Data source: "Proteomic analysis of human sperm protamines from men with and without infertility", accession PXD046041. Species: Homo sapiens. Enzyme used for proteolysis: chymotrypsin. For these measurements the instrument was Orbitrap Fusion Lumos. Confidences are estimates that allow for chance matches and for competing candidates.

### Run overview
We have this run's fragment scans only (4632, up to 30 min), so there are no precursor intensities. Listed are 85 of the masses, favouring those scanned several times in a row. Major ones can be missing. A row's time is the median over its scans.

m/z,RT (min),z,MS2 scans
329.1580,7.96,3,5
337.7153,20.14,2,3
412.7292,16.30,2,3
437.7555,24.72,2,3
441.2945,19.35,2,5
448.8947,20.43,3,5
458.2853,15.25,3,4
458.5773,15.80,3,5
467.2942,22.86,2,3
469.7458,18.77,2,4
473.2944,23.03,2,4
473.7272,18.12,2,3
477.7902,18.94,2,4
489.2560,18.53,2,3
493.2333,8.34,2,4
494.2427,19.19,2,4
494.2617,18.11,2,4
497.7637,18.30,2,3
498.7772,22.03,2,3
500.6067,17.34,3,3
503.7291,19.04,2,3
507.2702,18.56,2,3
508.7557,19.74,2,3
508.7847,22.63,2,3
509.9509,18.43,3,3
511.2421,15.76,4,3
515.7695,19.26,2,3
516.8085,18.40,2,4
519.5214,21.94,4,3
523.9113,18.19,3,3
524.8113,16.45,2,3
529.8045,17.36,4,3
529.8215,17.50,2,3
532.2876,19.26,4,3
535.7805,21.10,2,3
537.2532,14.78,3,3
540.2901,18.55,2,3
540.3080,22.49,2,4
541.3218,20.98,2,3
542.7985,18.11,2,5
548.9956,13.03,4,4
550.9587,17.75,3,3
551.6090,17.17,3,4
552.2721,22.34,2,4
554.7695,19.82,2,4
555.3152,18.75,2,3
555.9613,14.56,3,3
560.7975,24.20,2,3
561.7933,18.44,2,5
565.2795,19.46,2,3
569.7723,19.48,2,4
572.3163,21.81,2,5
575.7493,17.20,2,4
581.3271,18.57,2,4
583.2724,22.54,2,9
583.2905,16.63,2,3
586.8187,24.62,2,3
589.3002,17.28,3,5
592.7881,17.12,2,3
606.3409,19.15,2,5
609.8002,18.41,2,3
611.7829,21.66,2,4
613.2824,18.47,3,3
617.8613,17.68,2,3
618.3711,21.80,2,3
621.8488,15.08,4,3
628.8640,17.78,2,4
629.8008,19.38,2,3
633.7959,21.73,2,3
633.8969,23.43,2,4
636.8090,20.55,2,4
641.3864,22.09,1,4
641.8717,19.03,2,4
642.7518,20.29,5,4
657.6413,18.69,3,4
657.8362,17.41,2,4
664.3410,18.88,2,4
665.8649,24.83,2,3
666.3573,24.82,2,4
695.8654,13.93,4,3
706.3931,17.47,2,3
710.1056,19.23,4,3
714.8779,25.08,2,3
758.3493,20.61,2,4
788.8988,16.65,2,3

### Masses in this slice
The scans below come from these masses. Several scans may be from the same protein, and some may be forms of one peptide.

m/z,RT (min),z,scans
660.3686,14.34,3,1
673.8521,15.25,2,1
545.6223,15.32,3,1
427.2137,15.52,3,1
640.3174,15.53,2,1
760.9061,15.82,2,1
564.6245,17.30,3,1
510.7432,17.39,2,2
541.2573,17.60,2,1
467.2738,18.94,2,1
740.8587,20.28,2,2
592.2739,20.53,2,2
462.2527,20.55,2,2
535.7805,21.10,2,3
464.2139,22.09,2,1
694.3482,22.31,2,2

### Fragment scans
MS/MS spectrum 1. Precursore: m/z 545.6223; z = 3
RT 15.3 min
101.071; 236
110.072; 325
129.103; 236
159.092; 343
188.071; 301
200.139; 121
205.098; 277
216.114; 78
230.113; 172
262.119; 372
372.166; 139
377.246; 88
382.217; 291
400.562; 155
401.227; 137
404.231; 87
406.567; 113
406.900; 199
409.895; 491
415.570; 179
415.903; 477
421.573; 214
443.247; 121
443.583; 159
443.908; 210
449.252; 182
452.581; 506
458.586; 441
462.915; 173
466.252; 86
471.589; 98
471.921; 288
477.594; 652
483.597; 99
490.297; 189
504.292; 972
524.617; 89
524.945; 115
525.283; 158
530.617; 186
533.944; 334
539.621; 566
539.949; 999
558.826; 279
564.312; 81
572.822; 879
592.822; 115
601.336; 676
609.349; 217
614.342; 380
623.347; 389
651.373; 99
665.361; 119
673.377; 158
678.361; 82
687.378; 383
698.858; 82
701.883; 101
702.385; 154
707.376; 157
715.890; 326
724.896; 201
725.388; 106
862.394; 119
First choice: RIRQNLPEHTQGW (confidence 90%)
Assigned peaks: 101.07 = imm Q; 110.07 = imm H; 159.09 = imm W; 205.10 = y(1); 262.12 = y(2); 372.17 = y(3)-H2O; 504.29 = b(8)++; 539.62 = precursor-H2O+++; 539.95 = precursor-NH3+++; 564.31 = b(9)-NH3++; 572.82 = b(9)++; 614.34 = b(10)-H2O++; 623.35 = b(10)++; 651.37 = b(5)-NH3; 687.38 = b(11)++; 707.38 = b(12)-NH3++; 715.89 = b(12)++

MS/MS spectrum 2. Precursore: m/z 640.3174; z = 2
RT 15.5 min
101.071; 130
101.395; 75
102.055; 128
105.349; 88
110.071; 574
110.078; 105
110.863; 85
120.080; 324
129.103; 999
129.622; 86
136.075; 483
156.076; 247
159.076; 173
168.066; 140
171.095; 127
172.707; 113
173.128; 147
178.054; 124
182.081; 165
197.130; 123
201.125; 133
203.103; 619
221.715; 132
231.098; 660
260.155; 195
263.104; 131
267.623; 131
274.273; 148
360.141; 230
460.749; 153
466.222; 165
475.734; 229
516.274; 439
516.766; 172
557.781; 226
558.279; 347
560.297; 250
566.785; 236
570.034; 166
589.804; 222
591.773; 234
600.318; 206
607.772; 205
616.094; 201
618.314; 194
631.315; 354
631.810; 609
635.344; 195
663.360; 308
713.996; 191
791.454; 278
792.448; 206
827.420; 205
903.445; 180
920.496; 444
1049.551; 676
First choice: TEEEKNRLNF (confidence 99%)
Assigned peaks: 102.06 = imm E; 120.08 = imm F; 203.10 = a(2); 231.10 = b(2); 263.10 = y(2)-NH3; 360.14 = b(3); 460.75 = y(7)++; 516.27 = y(8)-H2O++; 516.77 = y(8)-NH3++; 557.78 = b(9)++; 631.32 = precursor-H2O++; 631.81 = precursor-NH3++; 663.36 = y(5); 791.45 = y(6); 920.50 = y(7); 1049.55 = y(8)

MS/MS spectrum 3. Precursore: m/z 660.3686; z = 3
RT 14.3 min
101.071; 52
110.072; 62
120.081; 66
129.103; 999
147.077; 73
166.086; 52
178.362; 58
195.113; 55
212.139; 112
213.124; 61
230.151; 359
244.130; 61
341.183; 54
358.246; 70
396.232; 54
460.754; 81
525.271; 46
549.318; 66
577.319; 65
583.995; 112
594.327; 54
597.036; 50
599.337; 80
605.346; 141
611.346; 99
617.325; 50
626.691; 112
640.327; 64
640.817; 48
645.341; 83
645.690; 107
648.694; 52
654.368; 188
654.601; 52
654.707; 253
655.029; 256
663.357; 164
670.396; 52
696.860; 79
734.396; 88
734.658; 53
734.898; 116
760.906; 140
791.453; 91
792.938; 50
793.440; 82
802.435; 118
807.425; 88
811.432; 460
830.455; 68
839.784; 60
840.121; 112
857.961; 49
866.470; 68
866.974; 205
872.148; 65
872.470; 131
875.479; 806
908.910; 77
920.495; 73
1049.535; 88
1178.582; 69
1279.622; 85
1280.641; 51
Against scan 2, the neutral mass is about 699.46 Da heavier. Shared peaks include scan 2's y(5), y(6), y(7), y(7)++ and y(8).
First choice: TKKTKLTEEEKNRLNF (confidence 99%)
Assigned peaks: 120.08 = imm F; 166.09 = y(1); 212.14 = b(2)-H2O; 213.12 = b(2)-NH3; 230.15 = b(2); 358.25 = b(3); 396.23 = y(6)++; 460.75 = y(7)++; 525.27 = y(8)++; 549.32 = y(4); 626.69 = y(15)+++; 654.37 = precursor-H2O+++; 654.71 = precursor-H2O+++ iso1; 663.36 = y(5); 696.86 = y(11)++; 760.91 = y(12)++; 791.45 = y(6); 802.44 = y(13)-H2O++; 811.43 = y(13)++; 866.47 = y(14)-H2O++; 866.97 = y(14)-NH3++; 875.48 = y(14)++; 920.50 = y(7); 1049.54 = y(8); 1178.58 = y(9); 1279.62 = y(10)

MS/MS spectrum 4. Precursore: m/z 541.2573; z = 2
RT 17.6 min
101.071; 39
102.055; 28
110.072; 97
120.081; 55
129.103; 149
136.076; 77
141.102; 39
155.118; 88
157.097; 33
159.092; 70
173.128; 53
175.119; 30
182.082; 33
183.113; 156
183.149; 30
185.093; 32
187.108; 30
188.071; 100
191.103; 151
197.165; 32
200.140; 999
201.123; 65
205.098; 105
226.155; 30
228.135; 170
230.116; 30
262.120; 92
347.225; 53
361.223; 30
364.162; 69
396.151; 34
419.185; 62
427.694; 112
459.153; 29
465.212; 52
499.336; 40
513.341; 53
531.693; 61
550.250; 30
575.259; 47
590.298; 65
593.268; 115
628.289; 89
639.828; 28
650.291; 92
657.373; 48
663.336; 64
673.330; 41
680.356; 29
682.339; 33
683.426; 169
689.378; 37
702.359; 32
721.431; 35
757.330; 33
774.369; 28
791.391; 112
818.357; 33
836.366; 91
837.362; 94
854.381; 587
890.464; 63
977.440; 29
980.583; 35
First choice: NLPEHTQGW (confidence 99%)
Assigned peaks: 101.07 = imm Q; 102.06 = imm E; 110.07 = imm H; 159.09 = imm W; 200.14 = a(2); 205.10 = y(1); 228.14 = b(2); 230.12 = internal TQ; 262.12 = y(2); 364.16 = internal PEH; 419.19 = y(7)-NH3++; 427.69 = y(7)++; 465.21 = internal PEHT; 593.27 = internal PEHTQ; 628.29 = y(5); 650.29 = internal PEHTQG; 757.33 = y(6); 836.37 = y(7)-H2O; 837.36 = y(7)-NH3; 854.38 = y(7)

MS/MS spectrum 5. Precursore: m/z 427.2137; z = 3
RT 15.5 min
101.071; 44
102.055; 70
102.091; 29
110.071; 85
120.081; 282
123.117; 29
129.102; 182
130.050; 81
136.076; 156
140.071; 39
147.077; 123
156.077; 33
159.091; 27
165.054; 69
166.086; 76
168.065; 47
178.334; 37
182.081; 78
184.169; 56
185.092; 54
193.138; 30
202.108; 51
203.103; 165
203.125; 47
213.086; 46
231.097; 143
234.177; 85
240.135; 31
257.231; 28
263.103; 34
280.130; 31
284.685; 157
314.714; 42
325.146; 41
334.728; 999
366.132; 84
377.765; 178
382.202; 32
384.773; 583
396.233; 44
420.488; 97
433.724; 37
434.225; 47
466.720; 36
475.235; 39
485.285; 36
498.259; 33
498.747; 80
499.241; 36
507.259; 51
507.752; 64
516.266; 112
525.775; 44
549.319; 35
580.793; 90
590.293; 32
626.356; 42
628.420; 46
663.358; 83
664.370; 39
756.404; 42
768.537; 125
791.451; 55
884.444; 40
The same neutral mass as scan 2, in a different charge state and at about the same time. Recurring here: scan 2's b(2), y(5) and y(6).
First choice: TEEEKNRLNF (confidence 99%)
Assigned peaks: 102.06 = imm E; 120.08 = imm F; 166.09 = y(1); 203.10 = a(2); 213.09 = b(2)-H2O; 231.10 = b(2); 263.10 = y(2)-NH3; 280.13 = y(2); 396.23 = y(6)++; 516.27 = y(8)-H2O++; 549.32 = y(4); 580.79 = y(9)-H2O++; 663.36 = y(5); 791.45 = y(6)

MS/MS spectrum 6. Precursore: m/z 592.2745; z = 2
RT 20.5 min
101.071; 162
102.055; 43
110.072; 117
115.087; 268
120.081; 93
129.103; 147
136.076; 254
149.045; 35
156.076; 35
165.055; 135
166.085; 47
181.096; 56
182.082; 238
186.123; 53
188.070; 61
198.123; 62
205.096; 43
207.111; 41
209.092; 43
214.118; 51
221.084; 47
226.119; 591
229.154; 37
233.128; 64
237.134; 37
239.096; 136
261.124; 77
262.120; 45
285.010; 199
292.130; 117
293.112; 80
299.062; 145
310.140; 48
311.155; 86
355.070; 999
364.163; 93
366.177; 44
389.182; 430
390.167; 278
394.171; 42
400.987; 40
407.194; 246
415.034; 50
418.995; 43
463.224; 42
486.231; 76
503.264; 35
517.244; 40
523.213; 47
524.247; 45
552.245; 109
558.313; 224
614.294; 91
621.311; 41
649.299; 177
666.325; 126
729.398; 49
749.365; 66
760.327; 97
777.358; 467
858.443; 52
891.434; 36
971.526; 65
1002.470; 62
First choice: YPQPYQPQY (confidence 98%)
Assigned peaks: 101.07 = imm Q; 136.08 = imm Y; 182.08 = y(1); 233.13 = a(2); 261.12 = b(2); 292.13 = y(2)-H2O; 293.11 = y(2)-NH3; 310.14 = y(2); 389.18 = b(3); 390.17 = y(3)-NH3; 407.19 = y(3); 486.23 = b(4); 517.24 = y(4)-H2O; 614.29 = internal PQPYQ; 649.30 = b(5); 749.37 = a(6); 760.33 = b(6)-NH3; 777.36 = b(6); 1002.47 = b(8)

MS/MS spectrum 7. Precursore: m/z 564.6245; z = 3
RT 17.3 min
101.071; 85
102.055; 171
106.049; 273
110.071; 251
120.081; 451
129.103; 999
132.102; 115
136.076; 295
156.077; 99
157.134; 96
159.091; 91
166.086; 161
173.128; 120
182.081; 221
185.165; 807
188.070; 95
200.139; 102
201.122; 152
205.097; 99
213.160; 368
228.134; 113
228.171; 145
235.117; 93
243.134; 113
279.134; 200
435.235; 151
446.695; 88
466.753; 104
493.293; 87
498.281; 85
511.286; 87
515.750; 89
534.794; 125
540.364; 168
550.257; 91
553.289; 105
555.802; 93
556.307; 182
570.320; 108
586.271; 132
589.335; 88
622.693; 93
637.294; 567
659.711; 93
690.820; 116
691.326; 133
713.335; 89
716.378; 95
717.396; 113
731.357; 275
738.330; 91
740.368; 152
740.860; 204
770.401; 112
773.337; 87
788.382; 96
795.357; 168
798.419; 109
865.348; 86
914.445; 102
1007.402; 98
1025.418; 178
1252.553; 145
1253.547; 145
First choice: VIVKNIDDGTSDRPY (confidence 99%)
Assigned peaks: 136.08 = imm Y; 182.08 = y(1); 185.17 = a(2); 213.16 = b(2); 279.13 = y(2); 435.24 = y(3); 446.70 = y(8)-H2O++; 550.26 = y(4); 637.29 = y(5); 690.82 = y(12)++; 691.33 = y(12)++ iso1; 731.36 = y(13)-H2O++; 738.33 = y(6); 740.37 = y(13)++; 788.38 = y(14)-NH3++; 795.36 = y(7); 1007.40 = y(9)-H2O; 1025.42 = y(9); 1252.55 = y(11); 1253.55 = y(11) iso1

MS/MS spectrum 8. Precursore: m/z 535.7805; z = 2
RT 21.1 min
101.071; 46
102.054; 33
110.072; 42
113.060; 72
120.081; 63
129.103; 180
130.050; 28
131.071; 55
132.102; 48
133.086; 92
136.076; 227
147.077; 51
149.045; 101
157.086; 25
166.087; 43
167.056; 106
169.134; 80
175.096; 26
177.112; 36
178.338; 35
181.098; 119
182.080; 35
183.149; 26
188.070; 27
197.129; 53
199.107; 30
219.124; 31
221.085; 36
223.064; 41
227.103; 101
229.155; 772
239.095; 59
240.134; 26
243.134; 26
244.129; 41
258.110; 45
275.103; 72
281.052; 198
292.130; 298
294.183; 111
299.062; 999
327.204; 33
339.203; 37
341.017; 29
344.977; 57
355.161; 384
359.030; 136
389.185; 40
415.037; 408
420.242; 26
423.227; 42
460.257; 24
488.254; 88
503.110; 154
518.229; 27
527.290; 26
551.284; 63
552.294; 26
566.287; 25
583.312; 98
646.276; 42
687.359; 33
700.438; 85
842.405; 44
First choice: YQPVPEQPL (confidence 99%)
Assigned peaks: 101.07 = imm Q; 102.05 = imm E; 132.10 = y(1); 136.08 = imm Y; 229.16 = y(2); 275.10 = b(2)-NH3; 292.13 = b(2); 294.18 = internal PVP; 339.20 = y(3)-H2O; 355.16 = internal PEQ; 389.19 = b(3); 423.23 = internal PVPE; 460.26 = a(4); 488.25 = b(4); 551.28 = internal PVPEQ; 566.29 = y(5)-NH3; 583.31 = y(5); 842.41 = b(7)

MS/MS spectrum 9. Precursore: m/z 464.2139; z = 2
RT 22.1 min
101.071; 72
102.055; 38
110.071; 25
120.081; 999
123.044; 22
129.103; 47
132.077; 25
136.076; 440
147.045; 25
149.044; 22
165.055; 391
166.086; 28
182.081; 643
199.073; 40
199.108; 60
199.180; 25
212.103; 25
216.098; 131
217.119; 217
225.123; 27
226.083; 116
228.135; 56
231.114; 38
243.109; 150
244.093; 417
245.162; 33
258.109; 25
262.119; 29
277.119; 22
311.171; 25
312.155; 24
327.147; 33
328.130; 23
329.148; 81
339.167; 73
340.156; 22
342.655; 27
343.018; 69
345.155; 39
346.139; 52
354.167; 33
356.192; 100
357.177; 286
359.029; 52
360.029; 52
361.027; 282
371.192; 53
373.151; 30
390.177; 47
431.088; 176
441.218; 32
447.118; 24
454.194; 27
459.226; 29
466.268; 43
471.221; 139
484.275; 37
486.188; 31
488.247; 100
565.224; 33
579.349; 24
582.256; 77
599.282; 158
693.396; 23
First choice: NEINQFY (confidence 99%)
Assigned peaks: 101.07 = imm Q; 102.06 = imm E; 120.08 = imm F; 136.08 = imm Y; 182.08 = y(1); 216.10 = a(2); 226.08 = b(2)-H2O; 228.14 = internal IN; 243.11 = internal NQ; 244.09 = b(2); 329.15 = y(2); 339.17 = b(3)-H2O; 356.19 = internal INQ; 357.18 = b(3); 390.18 = internal NQF; 454.19 = b(4)-NH3; 471.22 = b(4); 582.26 = b(5)-NH3; 599.28 = b(5)

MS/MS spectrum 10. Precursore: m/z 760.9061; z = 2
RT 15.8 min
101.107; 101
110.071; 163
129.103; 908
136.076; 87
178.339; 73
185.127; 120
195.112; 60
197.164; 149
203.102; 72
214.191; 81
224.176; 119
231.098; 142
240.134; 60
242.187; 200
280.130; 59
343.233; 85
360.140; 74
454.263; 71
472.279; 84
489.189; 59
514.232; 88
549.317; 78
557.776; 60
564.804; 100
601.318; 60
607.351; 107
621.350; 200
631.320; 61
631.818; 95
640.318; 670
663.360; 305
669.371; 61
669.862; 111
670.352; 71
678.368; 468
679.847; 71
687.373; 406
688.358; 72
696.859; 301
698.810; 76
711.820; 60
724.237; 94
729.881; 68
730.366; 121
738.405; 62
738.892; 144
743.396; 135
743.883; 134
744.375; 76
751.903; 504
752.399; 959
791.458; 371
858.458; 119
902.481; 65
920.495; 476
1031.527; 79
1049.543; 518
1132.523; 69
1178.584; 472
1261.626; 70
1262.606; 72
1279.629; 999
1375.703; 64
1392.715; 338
Relative to scan 2, this peptide measures about 241.18 Da heavier. The peaks in common include scan 2's y(5), y(6), y(7) and y(8). Shifted by that mass, divided by the ion's charge: that scan's b(2) to 472.28 (b(4) here), b(3) to 601.32 (b(5) here), b(9)++ to 678.37 (b(11)++ here).
First choice: KLTEEEKNRLNF (confidence 99%)
Assigned peaks: 101.11 = a(1); 203.10 = internal TE-CO; 214.19 = a(2); 224.18 = b(2)-H2O; 231.10 = internal TE; 242.19 = b(2); 280.13 = y(2); 343.23 = b(3); 360.14 = internal TEE; 454.26 = b(4)-H2O; 472.28 = b(4); 549.32 = y(4); 564.80 = b(9)++; 601.32 = b(5); 621.35 = b(10)++; 631.32 = y(10)-H2O++; 640.32 = y(10)++; 663.36 = y(5); 669.37 = b(11)-H2O++; 669.86 = b(11)-NH3++; 678.37 = b(11)++; 696.86 = y(11)++; 730.37 = b(6); 751.90 = precursor-H2O++; 752.40 = precursor-NH3++; 791.46 = y(6); 858.46 = b(7); 902.48 = y(7)-H2O; 920.50 = y(7); 1031.53 = y(8)-H2O; 1049.54 = y(8); 1178.58 = y(9); 1261.63 = y(10)-H2O; 1262.61 = y(10)-NH3; 1279.63 = y(10); 1375.70 = y(11)-NH3; 1392.72 = y(11)

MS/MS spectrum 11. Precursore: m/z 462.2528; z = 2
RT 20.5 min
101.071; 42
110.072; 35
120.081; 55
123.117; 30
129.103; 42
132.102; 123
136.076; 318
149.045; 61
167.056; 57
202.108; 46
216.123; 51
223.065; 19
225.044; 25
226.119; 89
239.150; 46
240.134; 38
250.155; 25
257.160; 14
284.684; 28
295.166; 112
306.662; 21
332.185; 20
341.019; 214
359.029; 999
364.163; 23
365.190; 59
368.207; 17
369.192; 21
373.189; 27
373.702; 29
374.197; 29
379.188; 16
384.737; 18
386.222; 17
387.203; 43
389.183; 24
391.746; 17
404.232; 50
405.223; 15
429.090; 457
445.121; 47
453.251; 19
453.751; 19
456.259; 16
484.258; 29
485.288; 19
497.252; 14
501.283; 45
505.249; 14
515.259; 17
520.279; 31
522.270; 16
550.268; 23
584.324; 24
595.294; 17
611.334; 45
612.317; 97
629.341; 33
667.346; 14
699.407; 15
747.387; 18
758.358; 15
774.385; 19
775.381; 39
First choice: QKFPQYL (confidence 90%)
Assigned peaks: 101.07 = a(1); 120.08 = imm F; 132.10 = y(1); 136.08 = imm Y; 239.15 = b(2)-H2O; 240.13 = b(2)-NH3; 257.16 = b(2); 295.17 = y(2); 306.66 = b(5)-NH3++; 373.19 = internal FPQ; 386.22 = b(3)-H2O; 387.20 = b(3)-NH3; 389.18 = internal PQY; 404.23 = b(3); 453.25 = precursor-H2O++; 453.75 = precursor-H2O++ iso1; 484.26 = b(4)-NH3; 501.28 = b(4); 520.28 = y(4); 611.33 = b(5)-H2O; 612.32 = b(5)-NH3; 629.34 = b(5); 667.35 = y(5); 775.38 = b(6)-NH3

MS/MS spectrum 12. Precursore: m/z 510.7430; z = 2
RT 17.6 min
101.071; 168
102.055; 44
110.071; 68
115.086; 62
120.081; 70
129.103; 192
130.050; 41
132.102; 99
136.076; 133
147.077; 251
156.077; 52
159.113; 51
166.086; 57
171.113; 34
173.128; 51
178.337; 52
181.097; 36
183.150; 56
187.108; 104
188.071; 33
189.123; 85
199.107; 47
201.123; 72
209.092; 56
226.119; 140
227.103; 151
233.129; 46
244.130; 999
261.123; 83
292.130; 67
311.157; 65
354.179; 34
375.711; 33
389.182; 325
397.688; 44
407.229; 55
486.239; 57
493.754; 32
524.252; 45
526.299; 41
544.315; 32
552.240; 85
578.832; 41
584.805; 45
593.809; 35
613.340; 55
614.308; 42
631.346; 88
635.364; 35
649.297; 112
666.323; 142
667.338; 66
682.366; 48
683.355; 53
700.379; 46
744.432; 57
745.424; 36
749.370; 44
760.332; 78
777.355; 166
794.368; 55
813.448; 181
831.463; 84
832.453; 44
Compared with scan 6, the neutral mass is about 163.06 Da lighter. Recurring here: that scan's b(2), b(3), b(4), b(5) and b(6). Shifted by that mass: scan 6's y(2) to 147.08 (y(1) here), y(3) to 244.13 (y(2) here).
First choice: YPQPYQPQ (confidence 99%)
Assigned peaks: 101.07 = imm Q; 130.05 = y(1)-NH3; 136.08 = imm Y; 147.08 = y(1); 226.12 = y(2)-H2O; 227.10 = y(2)-NH3; 233.13 = a(2); 244.13 = y(2); 261.12 = b(2); 292.13 = internal YQ; 354.18 = y(3)-H2O; 389.18 = b(3); 486.24 = b(4); 649.30 = b(5); 760.33 = b(6)-NH3; 777.36 = b(6)

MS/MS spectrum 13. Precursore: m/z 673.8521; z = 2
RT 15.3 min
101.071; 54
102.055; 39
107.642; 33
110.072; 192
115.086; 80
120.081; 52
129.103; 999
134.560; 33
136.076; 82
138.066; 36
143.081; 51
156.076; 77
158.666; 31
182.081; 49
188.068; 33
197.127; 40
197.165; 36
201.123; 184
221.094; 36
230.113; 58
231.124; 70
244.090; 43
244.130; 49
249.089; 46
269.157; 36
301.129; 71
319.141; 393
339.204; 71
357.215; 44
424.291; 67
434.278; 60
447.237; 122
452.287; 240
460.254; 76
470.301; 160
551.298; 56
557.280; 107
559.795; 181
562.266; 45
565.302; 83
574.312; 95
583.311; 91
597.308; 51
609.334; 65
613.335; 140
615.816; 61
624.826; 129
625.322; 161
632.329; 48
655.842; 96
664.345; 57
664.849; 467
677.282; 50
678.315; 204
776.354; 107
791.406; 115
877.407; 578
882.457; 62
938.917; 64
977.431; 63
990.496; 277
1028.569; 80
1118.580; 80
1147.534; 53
First choice: EVKITVDDKHY (confidence 99%)
Assigned peaks: 102.06 = a(1); 110.07 = imm H; 136.08 = imm Y; 182.08 = y(1); 201.12 = a(2); 244.13 = internal DK; 301.13 = y(2)-H2O; 319.14 = y(2); 339.20 = b(3)-H2O; 357.22 = b(3); 447.24 = y(3); 452.29 = b(4)-H2O; 470.30 = b(4); 559.80 = y(9)++; 562.27 = y(4); 574.31 = b(10)-H2O++; 583.31 = b(10)++; 609.33 = y(10)++; 664.85 = precursor-H2O++; 677.28 = y(5); 776.35 = y(6); 877.41 = y(7); 882.46 = b(8)-H2O; 990.50 = y(8); 1028.57 = b(9); 1118.58 = y(9)

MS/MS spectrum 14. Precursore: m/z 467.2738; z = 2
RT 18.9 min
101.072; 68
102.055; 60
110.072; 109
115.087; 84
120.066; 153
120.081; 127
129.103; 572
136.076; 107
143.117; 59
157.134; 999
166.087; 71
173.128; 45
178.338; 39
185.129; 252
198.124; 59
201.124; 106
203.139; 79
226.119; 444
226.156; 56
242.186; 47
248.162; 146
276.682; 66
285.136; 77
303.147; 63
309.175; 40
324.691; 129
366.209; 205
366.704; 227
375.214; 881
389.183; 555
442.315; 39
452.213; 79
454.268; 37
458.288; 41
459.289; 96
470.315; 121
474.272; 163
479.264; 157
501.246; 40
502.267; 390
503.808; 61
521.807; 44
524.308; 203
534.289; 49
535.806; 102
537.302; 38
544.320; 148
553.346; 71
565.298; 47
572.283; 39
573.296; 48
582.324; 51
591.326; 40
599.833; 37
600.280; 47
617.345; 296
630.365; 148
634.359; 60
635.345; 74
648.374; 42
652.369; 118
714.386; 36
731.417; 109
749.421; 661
First choice: ALPQYLKT (confidence 99%)
Assigned peaks: 101.07 = imm Q; 102.06 = y(1)-H2O; 120.07 = y(1); 136.08 = imm Y; 157.13 = a(2); 185.13 = b(2); 198.12 = internal PQ-CO; 226.12 = internal PQ; 242.19 = internal LK; 248.16 = y(2); 366.21 = y(6)-H2O++; 366.70 = y(6)-NH3++; 375.21 = y(6)++; 389.18 = internal PQY; 502.27 = internal LPQY; 524.31 = y(4); 630.37 = internal PQYLK; 634.36 = y(5)-H2O; 635.35 = y(5)-NH3; 652.37 = y(5); 731.42 = y(6)-H2O; 749.42 = y(6)

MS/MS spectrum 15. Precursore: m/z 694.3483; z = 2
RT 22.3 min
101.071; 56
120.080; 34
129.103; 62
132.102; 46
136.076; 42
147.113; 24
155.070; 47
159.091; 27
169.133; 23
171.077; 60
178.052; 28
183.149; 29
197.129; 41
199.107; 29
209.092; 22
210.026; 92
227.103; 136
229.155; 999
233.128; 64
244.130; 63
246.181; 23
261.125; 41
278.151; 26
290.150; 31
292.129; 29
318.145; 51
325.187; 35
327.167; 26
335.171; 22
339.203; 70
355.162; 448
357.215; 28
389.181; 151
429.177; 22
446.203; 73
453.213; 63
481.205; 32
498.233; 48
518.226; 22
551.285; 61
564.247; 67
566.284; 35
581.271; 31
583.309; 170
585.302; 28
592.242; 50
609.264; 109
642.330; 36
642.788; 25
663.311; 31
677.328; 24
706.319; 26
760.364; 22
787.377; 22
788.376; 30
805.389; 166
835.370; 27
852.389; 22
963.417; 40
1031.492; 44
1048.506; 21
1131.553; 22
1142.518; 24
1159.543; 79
Against scan 8, this peptide measures about 317.14 Da heavier. Shared peaks include scan 8's y(1), y(2) and y(5). Shifted by that mass: that scan's b(2) to 609.26 (b(5) here), b(3) to 706.32 (b(6) here), b(4) to 805.39 (b(7) here), b(7) to 1159.54 (b(10) here).
First choice: YGPYQPVPEQPL (confidence 99%)
Assigned peaks: 101.07 = imm Q; 132.10 = y(1); 136.08 = imm Y; 169.13 = internal PV-CO; 197.13 = internal PV; 199.11 = internal PE-CO; 209.09 = internal PE-H2O; 227.10 = internal PE; 229.16 = y(2); 233.13 = internal PY-CO; 261.13 = internal PY; 290.15 = a(3); 292.13 = internal YQ; 318.15 = b(3); 325.19 = internal QPV; 339.20 = y(3)-H2O; 355.16 = internal PEQ; 357.22 = y(3); 389.18 = internal PYQ; 446.20 = internal GPYQ; 453.21 = a(4); 481.21 = b(4); 551.29 = internal PVPEQ; 566.28 = y(5)-NH3; 581.27 = a(5); 583.31 = y(5); 585.30 = internal PYQPV; 592.24 = b(5)-NH3; 609.26 = b(5); 706.32 = b(6); 787.38 = b(7)-H2O; 805.39 = b(7); 1031.49 = b(9); 1131.55 = a(10); 1142.52 = b(10)-NH3; 1159.54 = b(10)

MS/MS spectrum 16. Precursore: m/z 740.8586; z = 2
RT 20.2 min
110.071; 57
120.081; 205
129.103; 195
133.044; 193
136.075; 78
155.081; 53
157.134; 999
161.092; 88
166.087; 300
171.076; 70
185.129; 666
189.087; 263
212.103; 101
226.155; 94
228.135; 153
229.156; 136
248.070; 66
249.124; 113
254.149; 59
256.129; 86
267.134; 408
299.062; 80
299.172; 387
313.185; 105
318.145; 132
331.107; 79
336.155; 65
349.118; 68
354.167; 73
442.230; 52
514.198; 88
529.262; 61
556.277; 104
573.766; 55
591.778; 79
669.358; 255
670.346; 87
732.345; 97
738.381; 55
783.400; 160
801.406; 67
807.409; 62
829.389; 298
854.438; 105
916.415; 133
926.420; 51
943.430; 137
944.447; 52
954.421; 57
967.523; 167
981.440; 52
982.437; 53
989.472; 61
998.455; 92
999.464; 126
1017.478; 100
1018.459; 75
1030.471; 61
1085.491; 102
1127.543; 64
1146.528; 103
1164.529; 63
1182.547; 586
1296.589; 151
First choice: AINPSKENLC[Carbamidomethyl]STF (confidence 99%)
Assigned peaks: 120.08 = imm F; 133.04 = imm C(cam); 157.13 = a(2); 161.09 = internal ST-CO; 166.09 = y(1); 171.08 = internal ST-H2O; 185.13 = b(2); 189.09 = internal ST; 212.10 = internal NP; 228.14 = internal IN; 248.07 = internal C[Carbamidomethyl]S; 249.12 = y(2)-H2O; 267.13 = y(2); 299.17 = b(3); 313.19 = internal PSK; 331.11 = internal C[Carbamidomethyl]ST-H2O; 336.16 = y(3)-H2O; 349.12 = internal C[Carbamidomethyl]ST; 354.17 = y(3); 442.23 = internal PSKE; 514.20 = y(4); 556.28 = internal PSKEN; 591.78 = y(10)++; 669.36 = internal PSKENL; 732.35 = precursor-NH3++; 854.44 = b(8); 967.52 = b(9); 981.44 = y(8)-NH3; 982.44 = y(8)-NH3 iso1; 998.46 = y(8); 1085.49 = y(9); 1127.54 = b(10); 1164.53 = y(10)-H2O; 1182.55 = y(10); 1296.59 = y(11)

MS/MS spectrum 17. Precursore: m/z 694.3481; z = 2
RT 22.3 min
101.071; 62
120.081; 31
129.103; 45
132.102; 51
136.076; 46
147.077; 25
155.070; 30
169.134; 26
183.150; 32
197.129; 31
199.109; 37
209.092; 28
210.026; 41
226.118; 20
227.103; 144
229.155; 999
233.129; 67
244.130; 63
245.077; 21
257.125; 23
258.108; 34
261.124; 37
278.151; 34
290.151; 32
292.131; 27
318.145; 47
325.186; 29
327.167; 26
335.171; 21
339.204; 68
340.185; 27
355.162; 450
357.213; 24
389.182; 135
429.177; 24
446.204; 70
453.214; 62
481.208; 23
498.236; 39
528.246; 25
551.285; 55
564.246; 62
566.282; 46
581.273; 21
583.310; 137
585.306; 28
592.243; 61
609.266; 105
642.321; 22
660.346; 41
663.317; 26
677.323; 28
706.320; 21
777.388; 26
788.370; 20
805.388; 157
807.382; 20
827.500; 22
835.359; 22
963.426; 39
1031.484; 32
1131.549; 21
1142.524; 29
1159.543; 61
The same precursor as scan 15 and at about the same time. The peaks in common include scan 15's b(6), b(7), b(9), b(10), y(1), y(2), y(3) and y(5).
First choice: YGPYQPVPEQPL (confidence 99%)
Assigned peaks: 101.07 = imm Q; 132.10 = y(1); 136.08 = imm Y; 169.13 = internal PV-CO; 197.13 = internal PV; 199.11 = internal PE-CO; 209.09 = internal PE-H2O; 226.12 = internal QP; 227.10 = internal PE; 229.16 = y(2); 233.13 = internal PY-CO; 258.11 = internal EQ; 261.12 = internal PY; 290.15 = a(3); 292.13 = internal YQ; 318.15 = b(3); 325.19 = internal QPV; 339.20 = y(3)-H2O; 340.19 = y(3)-NH3; 355.16 = internal PEQ; 357.21 = y(3); 389.18 = internal PYQ; 446.20 = internal GPYQ; 453.21 = a(4); 481.21 = b(4); 551.29 = internal PVPEQ; 566.28 = y(5)-NH3; 581.27 = a(5); 583.31 = y(5); 585.31 = internal PYQPV; 592.24 = b(5)-NH3; 609.27 = b(5); 706.32 = b(6); 788.37 = b(7)-NH3; 805.39 = b(7); 1031.48 = b(9); 1131.55 = a(10); 1142.52 = b(10)-NH3; 1159.54 = b(10)

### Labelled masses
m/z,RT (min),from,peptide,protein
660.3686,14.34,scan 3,TKKTKLTEEEKNRLNF,"CSN1S2 of Bos taurus, a contaminant"
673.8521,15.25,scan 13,EVKITVDDKHY,"CSN1S2 of Bos taurus, a contaminant"
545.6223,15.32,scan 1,RIRQNLPEHTQGW,FAM209A (or a close relative)
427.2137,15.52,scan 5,TEEEKNRLNF,"CSN1S2 of Bos taurus, a contaminant"
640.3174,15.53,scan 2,TEEEKNRLNF,"CSN1S2 of Bos taurus, a contaminant"
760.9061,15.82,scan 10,KLTEEEKNRLNF,"CSN1S2 of Bos taurus, a contaminant"
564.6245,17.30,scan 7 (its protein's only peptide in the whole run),VIVKNIDDGTSDRPY,RPL27 (rests on one peptide)
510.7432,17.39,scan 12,YPQPYQPQ,STATH
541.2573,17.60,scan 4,NLPEHTQGW,FAM209A (or a close relative)
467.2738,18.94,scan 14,ALPQYLKT,"CSN1S2 of Bos taurus, a contaminant"
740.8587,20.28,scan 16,AINPSKENLC[Carbamidomethyl]STF,"CSN1S2 of Bos taurus, a contaminant"
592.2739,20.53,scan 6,YPQPYQPQY,STATH
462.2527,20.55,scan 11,QKFPQYL,"CSN1S2 of Bos taurus, a contaminant"
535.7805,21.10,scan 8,YQPVPEQPL,STATH
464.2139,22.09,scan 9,NEINQFY,"CSN1S2 of Bos taurus, a contaminant"
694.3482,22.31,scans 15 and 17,YGPYQPVPEQPL,STATH

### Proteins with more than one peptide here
- Scans 1 and 4: 2 peptides of Protein FAM209A (FAM209A, Q5JX71). These scans cover residues 43-55 of its 171 residues. Each could also come from a close relative.
- Scans 2, 3, 5, 9, 10, 11, 13, 14 and 16: 8 peptides of Alpha-S2-casein (CSN1S2, P02663, Bos taurus), a common contaminant. These scans cover residues 42-54, 83-93, 98-111, 163-178 and 190-197 of its 222 residues.
- Scans 6, 8, 12, 15 and 17: 4 peptides of Statherin (STATH, P02808). These scans cover residues 37-57 of its 62 residues.